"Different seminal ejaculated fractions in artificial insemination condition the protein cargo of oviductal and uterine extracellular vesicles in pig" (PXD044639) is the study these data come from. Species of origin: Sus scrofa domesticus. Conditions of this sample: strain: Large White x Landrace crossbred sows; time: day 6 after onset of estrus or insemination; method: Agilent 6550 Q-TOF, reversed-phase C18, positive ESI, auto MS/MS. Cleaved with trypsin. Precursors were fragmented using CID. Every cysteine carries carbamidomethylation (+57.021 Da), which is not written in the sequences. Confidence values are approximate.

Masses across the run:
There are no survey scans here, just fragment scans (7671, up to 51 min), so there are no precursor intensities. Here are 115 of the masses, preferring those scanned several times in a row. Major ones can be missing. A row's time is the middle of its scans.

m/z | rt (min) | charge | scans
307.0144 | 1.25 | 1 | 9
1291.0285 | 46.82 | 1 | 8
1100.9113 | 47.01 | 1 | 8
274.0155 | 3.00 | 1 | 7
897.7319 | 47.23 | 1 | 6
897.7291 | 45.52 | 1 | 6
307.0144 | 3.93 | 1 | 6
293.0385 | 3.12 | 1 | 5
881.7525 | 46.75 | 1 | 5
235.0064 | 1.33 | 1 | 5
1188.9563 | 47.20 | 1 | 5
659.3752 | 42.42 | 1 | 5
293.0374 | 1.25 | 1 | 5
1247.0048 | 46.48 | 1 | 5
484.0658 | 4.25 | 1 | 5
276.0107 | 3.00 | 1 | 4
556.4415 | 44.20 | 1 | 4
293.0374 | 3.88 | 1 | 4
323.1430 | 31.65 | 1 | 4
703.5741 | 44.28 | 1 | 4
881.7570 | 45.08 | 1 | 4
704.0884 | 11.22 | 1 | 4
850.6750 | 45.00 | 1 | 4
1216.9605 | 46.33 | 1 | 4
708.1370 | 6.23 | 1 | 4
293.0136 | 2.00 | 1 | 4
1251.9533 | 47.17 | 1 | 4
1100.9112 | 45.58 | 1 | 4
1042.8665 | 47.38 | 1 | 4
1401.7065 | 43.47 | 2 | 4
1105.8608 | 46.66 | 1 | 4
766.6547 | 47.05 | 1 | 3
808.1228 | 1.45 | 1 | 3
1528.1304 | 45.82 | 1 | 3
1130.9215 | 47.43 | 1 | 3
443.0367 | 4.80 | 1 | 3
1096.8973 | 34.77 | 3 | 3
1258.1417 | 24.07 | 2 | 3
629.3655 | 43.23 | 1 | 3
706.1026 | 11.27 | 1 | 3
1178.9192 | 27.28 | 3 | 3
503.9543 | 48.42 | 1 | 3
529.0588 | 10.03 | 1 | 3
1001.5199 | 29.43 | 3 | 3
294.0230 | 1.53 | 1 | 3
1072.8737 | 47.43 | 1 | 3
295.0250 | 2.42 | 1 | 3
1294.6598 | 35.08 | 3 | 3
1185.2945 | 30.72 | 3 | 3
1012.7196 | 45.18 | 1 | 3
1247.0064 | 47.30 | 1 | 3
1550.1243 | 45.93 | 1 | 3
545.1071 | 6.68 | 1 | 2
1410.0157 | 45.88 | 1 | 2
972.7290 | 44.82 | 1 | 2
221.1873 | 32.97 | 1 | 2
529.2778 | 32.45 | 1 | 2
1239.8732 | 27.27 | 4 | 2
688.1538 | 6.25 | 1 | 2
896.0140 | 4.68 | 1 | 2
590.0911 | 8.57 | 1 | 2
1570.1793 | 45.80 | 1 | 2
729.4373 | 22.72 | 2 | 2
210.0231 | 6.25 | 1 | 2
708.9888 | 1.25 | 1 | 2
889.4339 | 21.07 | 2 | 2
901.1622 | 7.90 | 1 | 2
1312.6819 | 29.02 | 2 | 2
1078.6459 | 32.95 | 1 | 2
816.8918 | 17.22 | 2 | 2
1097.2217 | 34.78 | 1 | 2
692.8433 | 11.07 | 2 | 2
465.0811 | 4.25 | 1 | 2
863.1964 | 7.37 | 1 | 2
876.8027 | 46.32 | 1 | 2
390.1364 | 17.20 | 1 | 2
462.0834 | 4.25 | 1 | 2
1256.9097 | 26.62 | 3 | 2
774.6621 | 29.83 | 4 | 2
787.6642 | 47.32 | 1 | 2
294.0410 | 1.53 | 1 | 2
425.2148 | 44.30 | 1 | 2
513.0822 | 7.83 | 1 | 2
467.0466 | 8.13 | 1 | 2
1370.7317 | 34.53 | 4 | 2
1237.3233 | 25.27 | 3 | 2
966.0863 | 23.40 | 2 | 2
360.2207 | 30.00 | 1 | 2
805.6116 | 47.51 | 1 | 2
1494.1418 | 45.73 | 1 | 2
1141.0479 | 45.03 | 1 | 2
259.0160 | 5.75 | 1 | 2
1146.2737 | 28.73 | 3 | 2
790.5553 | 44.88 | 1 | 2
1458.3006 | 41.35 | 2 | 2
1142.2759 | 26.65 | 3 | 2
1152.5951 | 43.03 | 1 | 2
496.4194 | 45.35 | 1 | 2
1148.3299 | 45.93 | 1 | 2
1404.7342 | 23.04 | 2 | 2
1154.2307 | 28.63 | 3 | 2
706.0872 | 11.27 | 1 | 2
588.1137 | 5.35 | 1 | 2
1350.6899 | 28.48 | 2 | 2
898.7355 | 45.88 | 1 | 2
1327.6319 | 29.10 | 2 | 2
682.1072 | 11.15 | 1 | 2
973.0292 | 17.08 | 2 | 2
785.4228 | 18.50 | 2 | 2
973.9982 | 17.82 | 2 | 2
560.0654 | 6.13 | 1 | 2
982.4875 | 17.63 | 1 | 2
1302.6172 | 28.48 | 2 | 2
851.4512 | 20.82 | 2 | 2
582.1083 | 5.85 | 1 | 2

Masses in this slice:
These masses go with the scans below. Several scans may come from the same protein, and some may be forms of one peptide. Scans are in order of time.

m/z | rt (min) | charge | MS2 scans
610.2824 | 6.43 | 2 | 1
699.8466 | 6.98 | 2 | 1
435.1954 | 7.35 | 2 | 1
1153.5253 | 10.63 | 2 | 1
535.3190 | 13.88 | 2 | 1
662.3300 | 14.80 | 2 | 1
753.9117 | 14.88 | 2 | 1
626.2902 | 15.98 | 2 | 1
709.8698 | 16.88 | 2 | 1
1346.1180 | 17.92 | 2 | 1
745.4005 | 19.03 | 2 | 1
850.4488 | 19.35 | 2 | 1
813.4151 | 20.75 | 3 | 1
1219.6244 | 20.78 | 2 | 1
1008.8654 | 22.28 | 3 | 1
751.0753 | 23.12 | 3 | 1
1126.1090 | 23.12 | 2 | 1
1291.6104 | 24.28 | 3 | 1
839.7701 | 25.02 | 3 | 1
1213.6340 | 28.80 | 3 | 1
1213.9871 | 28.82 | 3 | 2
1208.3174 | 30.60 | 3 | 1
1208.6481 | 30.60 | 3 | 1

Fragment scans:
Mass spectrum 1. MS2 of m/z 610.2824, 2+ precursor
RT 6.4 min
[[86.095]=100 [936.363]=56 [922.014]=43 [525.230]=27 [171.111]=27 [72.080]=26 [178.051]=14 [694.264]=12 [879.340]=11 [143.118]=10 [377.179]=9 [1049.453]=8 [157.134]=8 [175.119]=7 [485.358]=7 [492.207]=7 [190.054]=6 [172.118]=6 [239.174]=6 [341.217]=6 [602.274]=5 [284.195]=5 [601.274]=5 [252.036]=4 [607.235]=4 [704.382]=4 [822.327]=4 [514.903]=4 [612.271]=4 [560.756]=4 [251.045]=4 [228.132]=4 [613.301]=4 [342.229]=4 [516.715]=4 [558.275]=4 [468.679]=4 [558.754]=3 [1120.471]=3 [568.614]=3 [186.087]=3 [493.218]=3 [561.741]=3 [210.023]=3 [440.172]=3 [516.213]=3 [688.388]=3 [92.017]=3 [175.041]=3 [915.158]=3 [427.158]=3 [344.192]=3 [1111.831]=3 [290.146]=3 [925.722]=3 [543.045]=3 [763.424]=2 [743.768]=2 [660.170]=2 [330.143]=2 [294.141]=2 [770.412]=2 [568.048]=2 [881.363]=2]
Matched peaks:
mz,ion
175.119,y1
290.146,y2
377.179,y3
492.207,y4
607.235,y5
694.264,y6
822.327,y7
879.340,y8
440.172,y8^2
936.363,y9
468.679,y9^2
1049.453,y10
525.230,y10^2
1120.471,y11
560.756,y11^2
171.111,b2
284.195,b3
341.217,b4
516.715,y10-NH3^2
143.118,a2
601.274,precursor-H2O^2
186.087,GQ internal
330.143,GGQS internal
72.080,imm. V
86.095,imm. L/I
Proposed sequence: VAIGGQSDDSDR 99%

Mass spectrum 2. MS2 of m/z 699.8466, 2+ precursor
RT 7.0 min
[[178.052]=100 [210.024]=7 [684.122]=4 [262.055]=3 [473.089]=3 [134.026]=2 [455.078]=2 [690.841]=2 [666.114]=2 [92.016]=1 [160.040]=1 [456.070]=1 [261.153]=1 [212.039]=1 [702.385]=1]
Matched peaks:
mz,ion
261.153,y2
690.841,precursor-H2O^2
Proposed sequence: KMNEPASGPEPNK 60%

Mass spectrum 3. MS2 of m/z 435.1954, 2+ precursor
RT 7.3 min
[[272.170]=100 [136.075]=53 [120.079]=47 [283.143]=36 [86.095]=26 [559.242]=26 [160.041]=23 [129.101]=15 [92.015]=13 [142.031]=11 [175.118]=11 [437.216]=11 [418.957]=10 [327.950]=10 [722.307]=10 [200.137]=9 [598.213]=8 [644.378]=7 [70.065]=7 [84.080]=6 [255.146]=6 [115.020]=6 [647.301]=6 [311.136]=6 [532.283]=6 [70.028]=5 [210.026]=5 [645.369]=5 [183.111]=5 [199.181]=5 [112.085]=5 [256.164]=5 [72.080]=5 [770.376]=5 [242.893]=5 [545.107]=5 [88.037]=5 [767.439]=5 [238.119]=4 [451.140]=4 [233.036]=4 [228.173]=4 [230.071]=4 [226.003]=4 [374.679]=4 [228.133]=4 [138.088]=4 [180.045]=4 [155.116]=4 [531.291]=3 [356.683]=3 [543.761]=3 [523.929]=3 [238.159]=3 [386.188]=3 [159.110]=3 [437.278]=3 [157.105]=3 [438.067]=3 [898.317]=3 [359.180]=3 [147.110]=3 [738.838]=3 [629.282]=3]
Matched peaks:
mz,ion
175.118,y1
272.170,y2
559.242,y5
722.307,y6
311.136,b2
598.213,b5
255.146,y2-NH3
283.143,a2
70.065,imm. P
112.085,imm. R-NH3
120.079,imm. F
136.075,imm. Y
Proposed sequence: FYGDDPR 90%

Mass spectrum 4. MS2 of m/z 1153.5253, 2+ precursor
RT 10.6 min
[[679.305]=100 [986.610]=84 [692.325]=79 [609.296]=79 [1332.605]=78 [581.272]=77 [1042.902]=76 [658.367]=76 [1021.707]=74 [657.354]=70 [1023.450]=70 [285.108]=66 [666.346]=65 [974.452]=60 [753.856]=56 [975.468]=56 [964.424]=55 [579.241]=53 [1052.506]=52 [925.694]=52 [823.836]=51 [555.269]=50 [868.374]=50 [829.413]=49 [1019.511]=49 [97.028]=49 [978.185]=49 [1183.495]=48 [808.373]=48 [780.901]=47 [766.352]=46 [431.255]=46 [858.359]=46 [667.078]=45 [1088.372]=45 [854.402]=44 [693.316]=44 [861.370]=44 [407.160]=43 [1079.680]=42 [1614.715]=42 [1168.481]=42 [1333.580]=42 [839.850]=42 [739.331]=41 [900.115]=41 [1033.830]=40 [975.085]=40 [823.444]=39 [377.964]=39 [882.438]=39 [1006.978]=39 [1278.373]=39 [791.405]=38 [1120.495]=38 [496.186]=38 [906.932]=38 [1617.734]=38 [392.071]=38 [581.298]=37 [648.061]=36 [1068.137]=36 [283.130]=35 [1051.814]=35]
Matched peaks:
mz,ion
964.424,y9
1332.605,y13
1614.715,y16
579.241,b5
692.325,b6
974.452,b9
1120.495,y11-H2O
Proposed sequence: TGQEYIPGQPPSSQSSDSSPTR 60%

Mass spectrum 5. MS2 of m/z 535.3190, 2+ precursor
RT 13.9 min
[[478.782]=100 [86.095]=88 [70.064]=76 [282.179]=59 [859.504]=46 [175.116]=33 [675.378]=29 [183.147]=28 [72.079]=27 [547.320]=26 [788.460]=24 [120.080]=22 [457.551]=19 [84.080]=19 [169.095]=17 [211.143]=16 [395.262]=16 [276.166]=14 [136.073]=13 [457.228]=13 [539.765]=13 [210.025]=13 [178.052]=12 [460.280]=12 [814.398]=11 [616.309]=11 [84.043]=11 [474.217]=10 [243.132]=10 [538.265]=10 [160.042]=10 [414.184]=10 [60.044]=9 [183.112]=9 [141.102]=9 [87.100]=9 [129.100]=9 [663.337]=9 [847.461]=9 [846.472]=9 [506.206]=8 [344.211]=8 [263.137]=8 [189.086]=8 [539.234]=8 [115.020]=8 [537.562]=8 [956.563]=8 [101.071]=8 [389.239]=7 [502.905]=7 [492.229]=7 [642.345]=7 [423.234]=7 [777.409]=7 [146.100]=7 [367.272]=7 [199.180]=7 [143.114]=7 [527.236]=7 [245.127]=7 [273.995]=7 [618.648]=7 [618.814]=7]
Matched peaks:
mz,ion
175.116,y1
276.166,y2
460.280,y4
547.320,y5
675.378,y6
788.460,y7
859.504,y8
956.563,y9
478.782,y9^2
211.143,b2
282.179,b3
395.262,b4
183.147,a2
367.272,a4
60.044,imm. S
70.064,imm. P
86.095,imm. L/I
101.071,imm. Q
87.100,imm. L/I 13C
Proposed sequence: LPALQSAITR 99%

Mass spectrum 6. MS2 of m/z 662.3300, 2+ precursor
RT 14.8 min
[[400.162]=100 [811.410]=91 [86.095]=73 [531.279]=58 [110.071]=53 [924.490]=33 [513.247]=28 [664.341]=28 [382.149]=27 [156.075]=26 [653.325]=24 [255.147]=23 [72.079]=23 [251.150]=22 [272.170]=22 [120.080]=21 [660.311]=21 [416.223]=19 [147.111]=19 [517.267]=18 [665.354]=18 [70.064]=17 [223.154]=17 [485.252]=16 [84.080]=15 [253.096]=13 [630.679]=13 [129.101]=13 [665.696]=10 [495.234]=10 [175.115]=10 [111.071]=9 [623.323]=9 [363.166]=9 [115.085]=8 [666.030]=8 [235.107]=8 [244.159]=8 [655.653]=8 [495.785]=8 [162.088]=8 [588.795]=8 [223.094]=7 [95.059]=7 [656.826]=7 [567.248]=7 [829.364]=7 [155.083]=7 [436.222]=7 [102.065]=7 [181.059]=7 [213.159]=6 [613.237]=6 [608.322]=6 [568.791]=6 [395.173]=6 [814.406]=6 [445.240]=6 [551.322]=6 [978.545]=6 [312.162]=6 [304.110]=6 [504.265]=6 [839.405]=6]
Matched peaks:
mz,ion
272.170,y2
416.223,y4
517.267,y5
664.341,y6
811.410,y7
924.490,y8
531.279,y9^2
588.795,y10^2
400.162,b3
513.247,b4
660.311,b5
255.147,y2-NH3
382.149,b3-H2O
495.234,b4-H2O
235.107,a2
485.252,a4
653.325,precursor-H2O^2
223.154,HI-CO internal
251.150,HI internal
70.064,imm. P
86.095,imm. L/I
110.071,imm. H
120.080,imm. F
Proposed sequence: FDHIFFTGSPR 99%

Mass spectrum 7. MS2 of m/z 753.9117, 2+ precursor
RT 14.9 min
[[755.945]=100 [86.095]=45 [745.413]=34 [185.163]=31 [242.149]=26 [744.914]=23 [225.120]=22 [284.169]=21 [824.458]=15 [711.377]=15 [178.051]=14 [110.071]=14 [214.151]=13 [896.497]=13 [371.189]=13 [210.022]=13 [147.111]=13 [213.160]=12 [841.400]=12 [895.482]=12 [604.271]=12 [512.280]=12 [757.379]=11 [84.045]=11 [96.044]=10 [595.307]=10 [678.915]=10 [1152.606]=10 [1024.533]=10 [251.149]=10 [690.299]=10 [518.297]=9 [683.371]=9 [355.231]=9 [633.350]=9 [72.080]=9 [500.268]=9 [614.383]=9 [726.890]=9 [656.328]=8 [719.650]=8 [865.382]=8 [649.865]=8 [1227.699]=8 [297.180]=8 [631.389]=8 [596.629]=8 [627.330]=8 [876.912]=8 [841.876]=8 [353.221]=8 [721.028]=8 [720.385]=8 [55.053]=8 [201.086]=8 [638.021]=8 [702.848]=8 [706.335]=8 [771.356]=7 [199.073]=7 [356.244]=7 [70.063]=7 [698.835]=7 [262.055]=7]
Matched peaks:
mz,ion
147.111,y1
284.169,y2
512.280,y4
711.377,y6
824.458,y7
895.482,y8
1024.533,y9
1152.606,y10
633.350,y11^2
242.149,b2
355.231,b3
683.371,b6
225.120,b2-NH3
595.307,b5-NH3
214.151,a2
744.914,precursor-H2O^2
745.413,precursor-NH3^2
371.189,LQE internal
84.045,imm. E-H2O
86.095,imm. L/I
110.071,imm. H
Proposed sequence: QLLQEALAQDLHK 99%

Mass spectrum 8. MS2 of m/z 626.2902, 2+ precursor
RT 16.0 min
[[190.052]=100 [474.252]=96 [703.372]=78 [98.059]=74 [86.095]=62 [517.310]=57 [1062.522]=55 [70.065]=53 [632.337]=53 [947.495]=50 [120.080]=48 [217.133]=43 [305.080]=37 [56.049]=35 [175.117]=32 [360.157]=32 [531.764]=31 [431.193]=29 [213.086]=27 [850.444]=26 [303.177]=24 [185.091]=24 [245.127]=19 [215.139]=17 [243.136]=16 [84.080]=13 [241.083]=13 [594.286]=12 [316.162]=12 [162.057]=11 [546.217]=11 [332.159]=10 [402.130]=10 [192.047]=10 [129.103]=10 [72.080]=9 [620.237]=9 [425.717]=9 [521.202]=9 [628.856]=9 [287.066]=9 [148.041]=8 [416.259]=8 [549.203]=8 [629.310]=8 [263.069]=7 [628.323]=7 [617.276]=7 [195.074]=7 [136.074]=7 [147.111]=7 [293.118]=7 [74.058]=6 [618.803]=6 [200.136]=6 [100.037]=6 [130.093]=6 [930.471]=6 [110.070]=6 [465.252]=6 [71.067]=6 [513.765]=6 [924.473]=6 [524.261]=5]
Matched peaks:
mz,ion
175.117,y1
303.177,y2
416.259,y3
517.310,y4
632.337,y5
703.372,y6
850.444,y7
425.717,y7^2
947.495,y8
474.252,y8^2
1062.522,y9
531.764,y9^2
190.052,b1
305.080,b2
402.130,b3
549.203,b4
620.237,b5
930.471,y8-NH3
465.252,y8-H2O^2
241.083,b2-CH4SO
287.066,b2-H2O
162.057,a1
594.286,precursor-CH4SO^2
617.276,precursor-H2O^2
185.091,DP-CO internal
213.086,DP internal
215.139,TL internal
217.133,PF-CO internal
245.127,PF internal
360.157,DPF internal
431.193,DPFA internal
70.065,imm. P
86.095,imm. L/I
120.080,imm. F
71.067,imm. P 13C
Proposed sequence: [Acetyl]-M[Oxidation]DPFADTLQR 99%

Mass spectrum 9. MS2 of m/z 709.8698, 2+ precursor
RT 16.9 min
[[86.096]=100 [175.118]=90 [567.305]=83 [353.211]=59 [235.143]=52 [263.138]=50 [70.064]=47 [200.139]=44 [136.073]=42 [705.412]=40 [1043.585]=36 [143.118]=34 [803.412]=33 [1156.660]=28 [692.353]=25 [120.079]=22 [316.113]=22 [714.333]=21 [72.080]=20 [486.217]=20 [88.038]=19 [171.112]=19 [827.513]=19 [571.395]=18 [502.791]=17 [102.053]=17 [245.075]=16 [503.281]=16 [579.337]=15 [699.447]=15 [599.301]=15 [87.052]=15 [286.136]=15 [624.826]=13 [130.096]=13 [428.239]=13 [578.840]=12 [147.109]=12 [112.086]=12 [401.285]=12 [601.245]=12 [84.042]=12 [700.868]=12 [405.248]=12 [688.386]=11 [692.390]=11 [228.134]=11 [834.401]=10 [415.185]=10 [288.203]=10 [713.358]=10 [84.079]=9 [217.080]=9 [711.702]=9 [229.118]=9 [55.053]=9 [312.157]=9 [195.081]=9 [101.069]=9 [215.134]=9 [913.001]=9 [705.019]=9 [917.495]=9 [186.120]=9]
Matched peaks:
mz,ion
175.118,y1
705.412,y5
567.305,y9^2
171.112,b2
286.136,b3
415.185,b4
486.217,b5
599.301,b6
714.333,b7
428.239,y3-NH3
688.386,y5-NH3
803.412,y6-NH3
143.118,a2
700.868,precursor-H2O^2
200.139,IN-CO internal
217.080,DE-CO internal
228.134,IN internal
229.118,LD internal
245.075,DE internal
316.113,DEA internal
86.096,imm. L/I
88.038,imm. D
102.053,imm. E
112.086,imm. R-NH3
120.079,imm. F
Proposed sequence: GLDEAIDFINRR 99%

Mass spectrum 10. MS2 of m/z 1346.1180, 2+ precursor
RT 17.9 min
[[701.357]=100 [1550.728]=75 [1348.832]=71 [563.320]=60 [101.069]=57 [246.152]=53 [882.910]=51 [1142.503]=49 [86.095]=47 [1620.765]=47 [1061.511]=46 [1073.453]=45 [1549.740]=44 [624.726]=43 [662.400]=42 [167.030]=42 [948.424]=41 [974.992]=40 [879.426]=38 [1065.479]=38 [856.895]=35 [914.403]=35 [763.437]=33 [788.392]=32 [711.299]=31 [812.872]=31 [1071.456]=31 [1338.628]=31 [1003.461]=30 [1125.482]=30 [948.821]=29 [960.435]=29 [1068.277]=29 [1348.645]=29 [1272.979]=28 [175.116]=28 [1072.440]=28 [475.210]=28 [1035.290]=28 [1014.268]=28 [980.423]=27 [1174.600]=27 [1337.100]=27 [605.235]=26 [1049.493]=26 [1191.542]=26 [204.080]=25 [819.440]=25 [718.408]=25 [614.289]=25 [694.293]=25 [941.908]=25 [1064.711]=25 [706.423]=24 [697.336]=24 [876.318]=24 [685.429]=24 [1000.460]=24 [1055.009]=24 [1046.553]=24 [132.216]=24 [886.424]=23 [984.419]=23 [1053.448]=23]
Matched peaks:
mz,ion
175.116,y1
246.152,y2
701.357,y6
788.392,y7
948.424,y8
1061.511,y9
1174.600,y10
1549.740,y13
1620.765,y14
1055.009,y18^2
711.299,b6
1071.456,b9
1142.503,b10
694.293,b6-NH3
1053.448,b9-H2O
1125.482,b10-NH3
1337.100,precursor-H2O^2
86.095,imm. L/I
Proposed sequence: YFNTGQTCVAPDYILCSPETQAR 99%

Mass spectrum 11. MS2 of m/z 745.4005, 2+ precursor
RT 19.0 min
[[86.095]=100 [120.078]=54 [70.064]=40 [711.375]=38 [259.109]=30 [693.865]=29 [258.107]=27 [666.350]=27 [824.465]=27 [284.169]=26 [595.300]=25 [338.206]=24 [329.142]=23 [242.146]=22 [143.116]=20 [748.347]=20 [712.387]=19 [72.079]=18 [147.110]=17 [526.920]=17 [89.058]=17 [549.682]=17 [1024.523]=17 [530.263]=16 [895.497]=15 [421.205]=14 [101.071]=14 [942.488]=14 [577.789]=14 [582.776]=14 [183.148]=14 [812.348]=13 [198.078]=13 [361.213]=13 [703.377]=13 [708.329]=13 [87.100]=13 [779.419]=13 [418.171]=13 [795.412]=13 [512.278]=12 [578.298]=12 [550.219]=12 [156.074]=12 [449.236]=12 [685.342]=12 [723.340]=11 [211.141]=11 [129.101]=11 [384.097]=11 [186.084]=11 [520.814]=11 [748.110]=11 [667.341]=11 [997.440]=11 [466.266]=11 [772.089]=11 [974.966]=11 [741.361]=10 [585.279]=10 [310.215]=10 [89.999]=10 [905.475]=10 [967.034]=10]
Relative to scan 7, this peptide measures about 17.02 Da lighter. The peaks in common include that scan's y1, y2, y4, y6, y7, y8 and y9. Shifted by that mass: that scan's b3 to 338.206, b6 to 666.350.
Matched peaks:
mz,ion
147.110,y1
284.169,y2
512.278,y4
711.375,y6
824.465,y7
895.497,y8
1024.523,y9
338.206,b3
466.266,b4
595.300,b5
666.350,b6
779.419,b7
129.101,y1-H2O
449.236,b4-NH3
310.215,a3
329.142,QEA internal
86.095,imm. L/I
101.071,imm. Q
Proposed sequence: [Gln->pyro-Glu]-QLLQEALAQDLHK 99%

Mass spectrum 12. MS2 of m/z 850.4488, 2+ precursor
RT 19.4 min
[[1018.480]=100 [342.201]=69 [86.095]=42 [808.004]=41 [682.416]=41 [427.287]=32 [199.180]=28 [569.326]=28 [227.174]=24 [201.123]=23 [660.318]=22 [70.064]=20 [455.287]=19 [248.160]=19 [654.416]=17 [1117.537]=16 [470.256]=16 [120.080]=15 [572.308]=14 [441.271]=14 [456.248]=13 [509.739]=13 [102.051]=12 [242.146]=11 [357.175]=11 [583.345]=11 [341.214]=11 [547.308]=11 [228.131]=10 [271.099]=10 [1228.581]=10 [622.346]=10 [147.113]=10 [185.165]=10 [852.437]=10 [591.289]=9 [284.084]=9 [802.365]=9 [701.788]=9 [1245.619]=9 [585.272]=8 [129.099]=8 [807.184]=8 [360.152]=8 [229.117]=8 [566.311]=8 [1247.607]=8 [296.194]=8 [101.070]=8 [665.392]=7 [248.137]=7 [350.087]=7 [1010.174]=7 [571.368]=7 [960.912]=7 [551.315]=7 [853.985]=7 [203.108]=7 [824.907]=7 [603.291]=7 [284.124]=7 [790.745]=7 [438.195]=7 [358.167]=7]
Matched peaks:
mz,ion
147.113,y1
248.160,y2
660.318,y6
1018.480,y9
509.739,y9^2
1117.537,y10
1245.619,y11
227.174,b2
342.201,b3
455.287,b4
583.345,b5
682.416,b6
1228.581,y11-NH3
566.311,b5-NH3
665.392,b6-NH3
199.180,a2
427.287,a4
654.416,a6
201.123,LD-CO internal
228.131,QV internal
229.117,LD internal
284.124,PAD internal
357.175,DIQ internal
470.256,LDIQ internal
70.064,imm. P
86.095,imm. L/I
101.070,imm. Q
120.080,imm. F
Proposed sequence: LLDIQVPNFPADETK 99%

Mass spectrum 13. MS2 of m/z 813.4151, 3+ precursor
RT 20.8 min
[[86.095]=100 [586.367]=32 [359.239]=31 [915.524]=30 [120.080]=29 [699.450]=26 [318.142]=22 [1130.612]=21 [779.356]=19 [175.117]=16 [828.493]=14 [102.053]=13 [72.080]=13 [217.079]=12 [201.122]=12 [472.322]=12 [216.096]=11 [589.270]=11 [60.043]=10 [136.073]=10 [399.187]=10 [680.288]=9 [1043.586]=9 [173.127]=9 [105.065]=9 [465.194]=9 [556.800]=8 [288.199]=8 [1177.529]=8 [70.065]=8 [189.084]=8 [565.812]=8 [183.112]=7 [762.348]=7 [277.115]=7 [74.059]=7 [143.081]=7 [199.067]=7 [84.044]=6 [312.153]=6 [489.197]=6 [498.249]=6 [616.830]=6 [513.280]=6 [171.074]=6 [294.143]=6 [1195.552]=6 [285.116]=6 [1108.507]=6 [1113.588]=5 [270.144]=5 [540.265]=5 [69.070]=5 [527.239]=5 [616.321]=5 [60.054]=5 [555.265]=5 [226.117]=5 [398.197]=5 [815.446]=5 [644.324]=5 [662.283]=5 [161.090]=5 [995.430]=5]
Matched peaks:
mz,ion
175.117,y1
288.199,y2
359.239,y3
472.322,y4
586.367,y5
699.450,y6
828.493,y7
915.524,y8
1043.586,y9
1130.612,y10
565.812,y10^2
189.084,b2
465.194,b4
680.288,b6
779.356,b7
995.430,b9
1108.507,b10
1195.552,b11
1113.588,y10-NH3
556.800,y10-H2O^2
171.074,b2-H2O
318.142,b3-H2O
662.283,b6-H2O
1177.529,b11-H2O
60.043,a1
161.090,a2
173.127,IS-CO internal
183.112,IS-H2O internal
201.122,IS internal
216.096,SQ internal
72.080,imm. V
74.059,imm. T
84.044,imm. E-H2O
86.095,imm. L/I
102.053,imm. E
120.080,imm. F
Proposed sequence: STFESQVSEISISQSEINLALR 99%

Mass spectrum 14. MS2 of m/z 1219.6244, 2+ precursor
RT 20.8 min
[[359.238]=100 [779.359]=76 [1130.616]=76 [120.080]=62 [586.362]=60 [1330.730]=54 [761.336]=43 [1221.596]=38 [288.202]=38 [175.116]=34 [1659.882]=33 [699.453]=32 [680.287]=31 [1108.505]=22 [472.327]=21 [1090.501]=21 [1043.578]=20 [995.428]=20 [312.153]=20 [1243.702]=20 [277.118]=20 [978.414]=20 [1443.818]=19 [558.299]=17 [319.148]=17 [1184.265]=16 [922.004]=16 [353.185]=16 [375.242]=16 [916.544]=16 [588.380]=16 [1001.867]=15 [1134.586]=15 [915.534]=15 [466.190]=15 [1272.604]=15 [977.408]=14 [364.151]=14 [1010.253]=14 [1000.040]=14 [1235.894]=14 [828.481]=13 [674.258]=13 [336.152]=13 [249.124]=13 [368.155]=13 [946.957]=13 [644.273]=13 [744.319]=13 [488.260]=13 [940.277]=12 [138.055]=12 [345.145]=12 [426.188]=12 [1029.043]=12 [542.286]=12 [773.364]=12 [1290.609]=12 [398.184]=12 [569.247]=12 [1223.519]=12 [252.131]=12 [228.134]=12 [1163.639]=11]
Same neutral mass as scan 13, at another charge and at about the same time. The peaks in common include that scan's y3, y4, y5, y6, y7, y8, y9 and y10.
Matched peaks:
mz,ion
175.116,y1
288.202,y2
359.238,y3
472.327,y4
586.362,y5
699.453,y6
828.481,y7
915.534,y8
1043.578,y9
1130.616,y10
1243.702,y11
1330.730,y12
1443.818,y13
1659.882,y15
336.152,b3
680.287,b6
779.359,b7
995.428,b9
1108.505,b10
761.336,b7-H2O
977.408,b9-H2O
978.414,b9-NH3
1090.501,b10-H2O
1290.609,b12-H2O
228.134,QV internal
249.124,TF internal
277.118,FE internal
364.151,FES internal
120.080,imm. F
916.544,y8 13C
Proposed sequence: STFESQVSEISISQSEINLALR 99%

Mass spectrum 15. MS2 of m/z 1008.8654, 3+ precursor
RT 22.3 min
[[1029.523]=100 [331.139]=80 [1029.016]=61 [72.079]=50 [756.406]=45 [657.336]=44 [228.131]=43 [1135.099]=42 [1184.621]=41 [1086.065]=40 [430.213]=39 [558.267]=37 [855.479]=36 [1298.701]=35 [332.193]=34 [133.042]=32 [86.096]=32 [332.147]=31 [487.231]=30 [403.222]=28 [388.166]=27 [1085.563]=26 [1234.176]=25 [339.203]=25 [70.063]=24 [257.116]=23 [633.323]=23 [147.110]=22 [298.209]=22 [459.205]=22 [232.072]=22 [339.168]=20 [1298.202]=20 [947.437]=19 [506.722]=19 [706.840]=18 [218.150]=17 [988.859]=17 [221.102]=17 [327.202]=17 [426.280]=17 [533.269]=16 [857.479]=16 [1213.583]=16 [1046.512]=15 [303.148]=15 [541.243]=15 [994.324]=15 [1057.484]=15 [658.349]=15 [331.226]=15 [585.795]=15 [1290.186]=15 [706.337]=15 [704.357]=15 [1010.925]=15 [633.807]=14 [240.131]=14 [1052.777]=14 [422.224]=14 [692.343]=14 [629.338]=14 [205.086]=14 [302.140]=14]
Matched peaks:
mz,ion
147.110,y1
218.150,y2
1029.016,y19^2
1085.563,y20^2
1135.099,y21^2
1184.621,y22^2
1234.176,y23^2
1298.202,y24^2
331.139,b3
430.213,b4
558.267,b5
657.336,b6
756.406,b7
855.479,b8
1213.583,y11-NH3
541.243,b5-NH3
303.148,a3
327.202,VQV internal
388.166,CVQ internal
459.205,ACVQ internal
487.231,CVQV internal
70.063,imm. P
72.079,imm. V
86.096,imm. L/I
133.042,imm. C(cam)
1029.523,y19^2 13C
1086.065,y20^2 13C
1298.701,y24^2 13C
Proposed sequence: VACVQVVVIPCGITNALAEEDRDALIAK 90%

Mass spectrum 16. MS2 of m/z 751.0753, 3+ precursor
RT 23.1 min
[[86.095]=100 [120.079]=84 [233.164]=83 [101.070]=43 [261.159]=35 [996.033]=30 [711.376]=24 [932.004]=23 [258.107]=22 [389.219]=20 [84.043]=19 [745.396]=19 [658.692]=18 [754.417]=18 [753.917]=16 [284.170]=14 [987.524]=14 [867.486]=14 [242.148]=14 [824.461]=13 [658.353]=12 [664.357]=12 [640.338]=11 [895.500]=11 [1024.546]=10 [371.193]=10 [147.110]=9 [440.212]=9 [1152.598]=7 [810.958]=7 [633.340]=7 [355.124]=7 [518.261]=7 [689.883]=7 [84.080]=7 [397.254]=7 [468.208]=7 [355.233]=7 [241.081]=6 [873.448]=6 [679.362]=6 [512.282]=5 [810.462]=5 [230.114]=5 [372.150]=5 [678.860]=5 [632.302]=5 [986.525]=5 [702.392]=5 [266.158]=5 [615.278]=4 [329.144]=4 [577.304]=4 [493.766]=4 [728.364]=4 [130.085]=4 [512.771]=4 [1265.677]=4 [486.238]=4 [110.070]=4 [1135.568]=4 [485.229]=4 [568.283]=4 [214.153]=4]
Relative to scan 7, the neutral mass is about 744.40 Da heavier. The peaks in common include scan 7's y2, y4, y6, y7, y8, y9, y10 and y11^2. Moved by the same mass: that scan's b2 to 986.525 (b8 here).
Matched peaks:
mz,ion
284.170,y2
397.254,y3
512.282,y4
640.338,y5
711.376,y6
824.461,y7
895.500,y8
1024.546,y9
512.771,y9^2
1152.598,y10
1265.677,y11
633.340,y11^2
689.883,y12^2
753.917,y13^2
810.462,y14^2
867.486,y15^2
932.004,y16^2
996.033,y17^2
664.357,y17^3
261.159,b2
389.219,b3
518.261,b4
632.302,b5
745.396,b6
873.448,b7
986.525,b8
130.085,y1-NH3
1135.568,y10-NH3
568.283,y10-NH3^2
987.524,y17-NH3^2
615.278,b5-NH3
728.364,b6-NH3
233.164,a2
214.153,LQ-CO internal
230.114,QE-CO internal
242.148,LQ internal
258.107,QE internal
329.144,QEA internal
355.233,IQL internal
371.193,LQE internal
372.150,QEN internal
84.043,imm. E-H2O
84.080,imm. K-NH3
86.095,imm. L/I
101.070,imm. Q
110.070,imm. H
120.079,imm. F
754.417,y13^2 13C
810.958,y14^2 13C
Proposed sequence: FLQENIQLLQEALAQDLHK 99%

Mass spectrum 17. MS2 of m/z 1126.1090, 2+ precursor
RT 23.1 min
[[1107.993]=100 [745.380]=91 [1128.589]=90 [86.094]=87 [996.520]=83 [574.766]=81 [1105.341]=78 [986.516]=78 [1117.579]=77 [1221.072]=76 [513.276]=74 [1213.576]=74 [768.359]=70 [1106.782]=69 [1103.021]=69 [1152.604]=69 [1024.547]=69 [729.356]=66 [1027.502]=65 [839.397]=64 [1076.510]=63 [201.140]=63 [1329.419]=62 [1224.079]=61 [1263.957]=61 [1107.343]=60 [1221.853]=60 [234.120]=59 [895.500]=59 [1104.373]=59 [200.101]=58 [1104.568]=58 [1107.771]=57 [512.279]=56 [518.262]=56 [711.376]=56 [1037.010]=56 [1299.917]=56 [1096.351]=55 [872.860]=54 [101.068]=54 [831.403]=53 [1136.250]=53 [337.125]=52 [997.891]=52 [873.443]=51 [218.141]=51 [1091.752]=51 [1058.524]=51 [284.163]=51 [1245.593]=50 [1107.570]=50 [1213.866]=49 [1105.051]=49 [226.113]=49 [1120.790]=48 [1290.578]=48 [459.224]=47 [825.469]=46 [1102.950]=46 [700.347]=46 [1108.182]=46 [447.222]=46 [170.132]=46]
Same neutral mass as scan 16, in a different charge state and at about the same time. Recurring here: that scan's b6, b7, b8, y4, y6, y8, y9 and y10.
Matched peaks:
mz,ion
512.279,y4
711.376,y6
895.500,y8
1024.547,y9
1152.604,y10
518.262,b4
745.380,b6
873.443,b7
986.516,b8
1117.579,precursor-NH3^2
86.094,imm. L/I
Proposed sequence: FLQENIQLLQEALAQDLHK 99%

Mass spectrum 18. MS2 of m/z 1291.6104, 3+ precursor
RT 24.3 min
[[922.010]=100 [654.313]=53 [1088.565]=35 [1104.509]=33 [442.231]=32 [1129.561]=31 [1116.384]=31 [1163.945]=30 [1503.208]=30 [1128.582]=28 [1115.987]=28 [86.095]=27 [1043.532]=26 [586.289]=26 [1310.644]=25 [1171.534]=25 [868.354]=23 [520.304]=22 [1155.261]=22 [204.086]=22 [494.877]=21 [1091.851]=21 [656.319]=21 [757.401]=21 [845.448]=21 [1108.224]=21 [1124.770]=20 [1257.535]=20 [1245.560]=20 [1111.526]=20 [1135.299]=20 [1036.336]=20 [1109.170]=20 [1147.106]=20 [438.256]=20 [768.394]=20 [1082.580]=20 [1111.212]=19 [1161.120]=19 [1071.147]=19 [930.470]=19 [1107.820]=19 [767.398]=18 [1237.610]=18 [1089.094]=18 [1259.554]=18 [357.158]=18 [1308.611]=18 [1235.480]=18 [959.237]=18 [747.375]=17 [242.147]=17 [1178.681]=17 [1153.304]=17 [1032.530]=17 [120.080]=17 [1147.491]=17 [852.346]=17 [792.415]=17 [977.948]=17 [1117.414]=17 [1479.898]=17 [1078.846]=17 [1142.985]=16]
Matched peaks:
mz,ion
442.231,y4
654.313,y6
767.398,y7
930.470,y8
1043.532,y9
792.415,y14^2
1308.611,y23^2
1503.208,y26^2
868.354,b7
1257.535,b10
86.095,imm. L/I
120.080,imm. F
Proposed sequence: GFFICDQPYEPVSPYSCIEAPCVLIYIPDGHTK 60%

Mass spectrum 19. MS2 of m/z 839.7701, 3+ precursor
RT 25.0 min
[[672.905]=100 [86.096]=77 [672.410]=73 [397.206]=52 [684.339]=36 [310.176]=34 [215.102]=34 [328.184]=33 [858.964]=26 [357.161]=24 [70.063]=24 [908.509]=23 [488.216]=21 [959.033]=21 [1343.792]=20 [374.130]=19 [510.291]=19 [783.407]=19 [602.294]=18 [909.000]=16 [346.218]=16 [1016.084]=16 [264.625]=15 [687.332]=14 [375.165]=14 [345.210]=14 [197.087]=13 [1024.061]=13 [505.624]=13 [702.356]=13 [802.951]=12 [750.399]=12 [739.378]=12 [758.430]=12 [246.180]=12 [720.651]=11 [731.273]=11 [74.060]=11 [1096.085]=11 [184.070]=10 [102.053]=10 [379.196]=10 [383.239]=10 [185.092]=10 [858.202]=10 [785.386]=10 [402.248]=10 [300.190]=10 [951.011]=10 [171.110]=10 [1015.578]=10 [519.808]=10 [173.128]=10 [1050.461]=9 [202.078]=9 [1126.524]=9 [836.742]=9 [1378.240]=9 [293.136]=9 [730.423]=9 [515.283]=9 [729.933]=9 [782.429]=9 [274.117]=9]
Matched peaks:
mz,ion
74.060,y1^2
246.180,y2
383.239,y3
1343.792,y13
672.410,y13^2
729.933,y14^2
758.430,y15^2
858.964,y17^2
908.509,y18^2
959.033,y19^2
1015.578,y20^2
215.102,b2
328.184,b3
488.216,b4
702.356,b6
510.291,y10-NH3^2
310.176,b3-H2O
684.339,b6-H2O
783.407,b7-H2O
300.190,a3
171.110,LG internal
374.130,NSGD internal
70.063,imm. P
86.096,imm. L/I
102.053,imm. E
672.905,y13^2 13C
1016.084,y20^2 13C
Proposed sequence: [Acetyl]-ATLCLTVNSGDPPLGALLAVEHVK 90%

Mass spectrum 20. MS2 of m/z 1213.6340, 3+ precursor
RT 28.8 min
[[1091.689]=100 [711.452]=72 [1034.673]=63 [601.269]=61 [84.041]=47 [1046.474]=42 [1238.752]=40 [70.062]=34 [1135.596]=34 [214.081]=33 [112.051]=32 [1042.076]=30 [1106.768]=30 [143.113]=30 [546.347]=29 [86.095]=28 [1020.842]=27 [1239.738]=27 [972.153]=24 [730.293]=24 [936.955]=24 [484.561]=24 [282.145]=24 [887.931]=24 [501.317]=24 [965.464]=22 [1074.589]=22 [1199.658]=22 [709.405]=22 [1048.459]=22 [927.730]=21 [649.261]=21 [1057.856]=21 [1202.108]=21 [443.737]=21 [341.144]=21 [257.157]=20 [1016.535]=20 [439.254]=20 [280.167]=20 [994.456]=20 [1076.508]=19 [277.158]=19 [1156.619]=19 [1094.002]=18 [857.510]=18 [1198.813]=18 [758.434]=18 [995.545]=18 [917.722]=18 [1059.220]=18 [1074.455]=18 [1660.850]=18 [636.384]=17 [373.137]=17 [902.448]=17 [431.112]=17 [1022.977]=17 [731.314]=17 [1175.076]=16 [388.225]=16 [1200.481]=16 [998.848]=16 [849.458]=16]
Matched peaks:
mz,ion
388.225,y3
501.317,y4
711.452,y6
1034.673,y9
1091.689,y10
546.347,y10^2
1238.752,y11
277.158,b2
758.434,b7
857.510,b8
1199.658,b11
257.157,y2-NH3
70.062,imm. P
86.095,imm. L/I
Proposed sequence: YIAPTVLVDVQETEPVM[Oxidation]QEEIFGPILPILNVR 90%

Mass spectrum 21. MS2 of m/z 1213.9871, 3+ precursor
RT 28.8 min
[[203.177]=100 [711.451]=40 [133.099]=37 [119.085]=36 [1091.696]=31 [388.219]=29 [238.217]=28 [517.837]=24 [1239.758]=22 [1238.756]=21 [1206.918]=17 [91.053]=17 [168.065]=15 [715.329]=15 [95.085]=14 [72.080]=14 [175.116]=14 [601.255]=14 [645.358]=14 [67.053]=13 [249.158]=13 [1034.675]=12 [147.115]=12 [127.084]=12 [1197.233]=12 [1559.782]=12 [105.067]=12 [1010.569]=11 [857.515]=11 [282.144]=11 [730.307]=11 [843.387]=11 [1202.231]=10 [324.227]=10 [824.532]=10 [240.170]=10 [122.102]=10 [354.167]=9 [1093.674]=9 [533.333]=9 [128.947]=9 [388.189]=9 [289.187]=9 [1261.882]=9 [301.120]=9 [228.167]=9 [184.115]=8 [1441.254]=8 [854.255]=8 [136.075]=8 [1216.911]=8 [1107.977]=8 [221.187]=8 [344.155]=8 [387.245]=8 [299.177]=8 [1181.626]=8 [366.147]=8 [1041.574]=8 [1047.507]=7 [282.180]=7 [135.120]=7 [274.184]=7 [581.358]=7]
Matched peaks:
mz,ion
175.116,y1
274.184,y2
711.451,y6
824.532,y7
1034.675,y9
517.837,y9^2
1091.696,y10
1238.756,y11
1441.254,y25^2
645.358,b6
857.515,b8
249.158,a2
282.180,IAP internal
324.227,PIL internal
730.307,PVM[Oxidation]QEE internal
72.080,imm. V
136.075,imm. Y
1239.758,y11 13C
Proposed sequence: YIAPTVLVDVQETEPVM[Oxidation]QEEIFGPILPILNVR selected as M+1 70% or YIAPTVLVDVQETEPVM[Oxidation]Q[Deamidated]EEIFGPILPILNVR 10% or YIAPTVLVDVQ[Deamidated]ETEPVM[Oxidation]QEEIFGPILPILNVR 10%
The 1 Da shift has two readings: isotope or deamidation.

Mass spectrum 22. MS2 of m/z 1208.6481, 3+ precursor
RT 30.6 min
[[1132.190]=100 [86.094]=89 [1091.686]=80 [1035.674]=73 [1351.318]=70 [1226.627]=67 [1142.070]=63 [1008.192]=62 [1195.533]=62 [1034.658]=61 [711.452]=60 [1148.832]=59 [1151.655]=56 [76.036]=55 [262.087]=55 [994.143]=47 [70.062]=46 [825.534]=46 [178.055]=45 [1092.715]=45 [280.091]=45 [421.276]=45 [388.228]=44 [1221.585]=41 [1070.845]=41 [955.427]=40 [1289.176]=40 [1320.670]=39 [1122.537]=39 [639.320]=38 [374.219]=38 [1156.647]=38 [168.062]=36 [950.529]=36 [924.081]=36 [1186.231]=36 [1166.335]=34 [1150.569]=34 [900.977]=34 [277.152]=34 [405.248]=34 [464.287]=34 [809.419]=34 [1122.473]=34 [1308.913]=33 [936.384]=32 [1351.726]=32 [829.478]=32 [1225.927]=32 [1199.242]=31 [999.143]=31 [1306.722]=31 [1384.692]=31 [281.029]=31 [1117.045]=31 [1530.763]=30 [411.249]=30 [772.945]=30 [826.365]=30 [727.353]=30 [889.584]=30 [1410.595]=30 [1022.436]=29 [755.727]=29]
Matched peaks:
mz,ion
388.228,y3
711.452,y6
1034.658,y9
1091.686,y10
277.152,b2
86.094,imm. L/I
Proposed sequence: YIAPTVLVDVQETEPVMQEEIFGPILPILNVR selected as M+1 45% or YIAPTVLVDVQ[Deamidated]ETEPVMQEEIFGPILPILNVR 5% or YIAPTVLVDVQETEPVMQ[Deamidated]EEIFGPILPILNVR 5%
The 1 Da shift has two readings: isotope or deamidation.

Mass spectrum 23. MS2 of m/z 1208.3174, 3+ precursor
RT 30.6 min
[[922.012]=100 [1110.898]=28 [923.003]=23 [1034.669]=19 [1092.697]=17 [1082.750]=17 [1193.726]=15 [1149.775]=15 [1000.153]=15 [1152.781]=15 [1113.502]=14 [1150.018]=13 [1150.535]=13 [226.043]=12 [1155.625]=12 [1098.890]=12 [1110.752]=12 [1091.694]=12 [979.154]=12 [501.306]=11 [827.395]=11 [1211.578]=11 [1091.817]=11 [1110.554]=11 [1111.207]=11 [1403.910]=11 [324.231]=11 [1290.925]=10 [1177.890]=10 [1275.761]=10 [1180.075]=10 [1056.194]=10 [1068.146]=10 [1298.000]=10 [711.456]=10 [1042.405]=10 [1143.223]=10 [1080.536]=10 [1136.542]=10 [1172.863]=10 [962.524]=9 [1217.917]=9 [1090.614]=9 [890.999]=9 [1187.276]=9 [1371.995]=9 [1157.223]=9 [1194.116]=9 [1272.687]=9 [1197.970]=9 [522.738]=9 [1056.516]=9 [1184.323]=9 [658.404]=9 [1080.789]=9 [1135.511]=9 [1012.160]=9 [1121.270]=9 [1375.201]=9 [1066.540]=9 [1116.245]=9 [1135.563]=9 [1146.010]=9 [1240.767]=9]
Compared with scan 20, this peptide measures about 15.95 Da lighter. Recurring here: that scan's y4, y6, y9 and y10.
Matched peaks:
mz,ion
501.306,y4
711.456,y6
1034.669,y9
1091.694,y10
1375.201,y24-NH3^2
Proposed sequence: YIAPTVLVDVQETEPVMQEEIFGPILPILNVR 60%

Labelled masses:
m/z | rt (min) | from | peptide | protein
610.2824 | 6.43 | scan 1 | VAIGGQSDDSDR | Aldehyde dehydrogenase (A0A480J2W5)
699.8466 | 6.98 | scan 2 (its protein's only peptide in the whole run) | KMNEPASGPEPNK (uncertain) | HOXD10, if the peptide is right (rests on one peptide)
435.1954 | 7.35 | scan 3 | FYGDDPR | Aldehyde dehydrogenase (A0A480J2W5)
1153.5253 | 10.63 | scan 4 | TGQEYIPGQPPSSQSSDSSPTR (uncertain) | Bifunctional glutamate/proline--tRNA ligase (A0A480K0L8), if the peptide is right
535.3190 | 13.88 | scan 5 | LPALQSAITR | Aldehyde dehydrogenase (A0A480J2W5)
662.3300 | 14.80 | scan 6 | FDHIFFTGSPR | Aldehyde dehydrogenase (A0A480J2W5)
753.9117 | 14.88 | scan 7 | QLLQEALAQDLHK | Aldehyde dehydrogenase (A0A480J2W5)
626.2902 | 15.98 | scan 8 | [Acetyl]-M[Oxidation]DPFADTLQR | Aldehyde dehydrogenase (A0A480J2W5)
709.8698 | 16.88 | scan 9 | GLDEAIDFINRR | Aldehyde dehydrogenase (A0A480J2W5)
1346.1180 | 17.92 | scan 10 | YFNTGQTCVAPDYILCSPETQAR | Aldehyde dehydrogenase (A0A480J2W5)
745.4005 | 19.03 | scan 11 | [Gln->pyro-Glu]-QLLQEALAQDLHK | Aldehyde dehydrogenase (A0A480J2W5)
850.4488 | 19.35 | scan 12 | LLDIQVPNFPADETK | QARS1
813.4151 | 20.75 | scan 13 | STFESQVSEISISQSEINLALR | Aldehyde dehydrogenase (A0A480J2W5)
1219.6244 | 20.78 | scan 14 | STFESQVSEISISQSEINLALR | Aldehyde dehydrogenase (A0A480J2W5)
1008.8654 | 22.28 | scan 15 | VACVQVVVIPCGITNALAEEDRDALIAK | Bifunctional glutamate/proline--tRNA ligase (A0A480K0L8)
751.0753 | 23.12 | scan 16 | FLQENIQLLQEALAQDLHK | a variant or close relative of Aldehyde dehydrogenase (A0A480J2W5)
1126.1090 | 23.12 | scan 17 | FLQENIQLLQEALAQDLHK | a variant or close relative of Aldehyde dehydrogenase (A0A480J2W5)
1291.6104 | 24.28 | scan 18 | GFFICDQPYEPVSPYSCIEAPCVLIYIPDGHTK (uncertain) | Bifunctional glutamate/proline--tRNA ligase (A0A480K0L8), if the peptide is right
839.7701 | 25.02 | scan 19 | [Acetyl]-ATLCLTVNSGDPPLGALLAVEHVK | Bifunctional glutamate/proline--tRNA ligase (A0A480K0L8)
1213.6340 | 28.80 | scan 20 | YIAPTVLVDVQETEPVM[Oxidation]QEEIFGPILPILNVR | Aldehyde dehydrogenase (A0A480J2W5)
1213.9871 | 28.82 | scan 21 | YIAPTVLVDVQETEPVM[Oxidation]QEEIFGPILPILNVR selected as M+1 (uncertain) | Aldehyde dehydrogenase (A0A480J2W5)
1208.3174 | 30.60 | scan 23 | YIAPTVLVDVQETEPVMQEEIFGPILPILNVR (uncertain) | Aldehyde dehydrogenase (A0A480J2W5), if the peptide is right
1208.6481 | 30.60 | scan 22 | YIAPTVLVDVQETEPVMQEEIFGPILPILNVR selected as M+1 (only a guess) | Aldehyde dehydrogenase (A0A480J2W5), if the peptide is right

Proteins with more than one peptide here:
- Scans 1, 3, 5, 6, 7, 8, 9, 10, 11, 13, 14, 16, 17, 20 and 21: 11 peptides of Aldehyde dehydrogenase (A0A480J2W5) or of its close relatives. Scans 22 and 23 may belong here too.
- Scans 15 and 19: 2 peptides of Bifunctional glutamate/proline--tRNA ligase (A0A480K0L8). These scans cover residues 2-25 and 1299-1326 of its 1512 residues. Scans 4 and 18 may belong here too.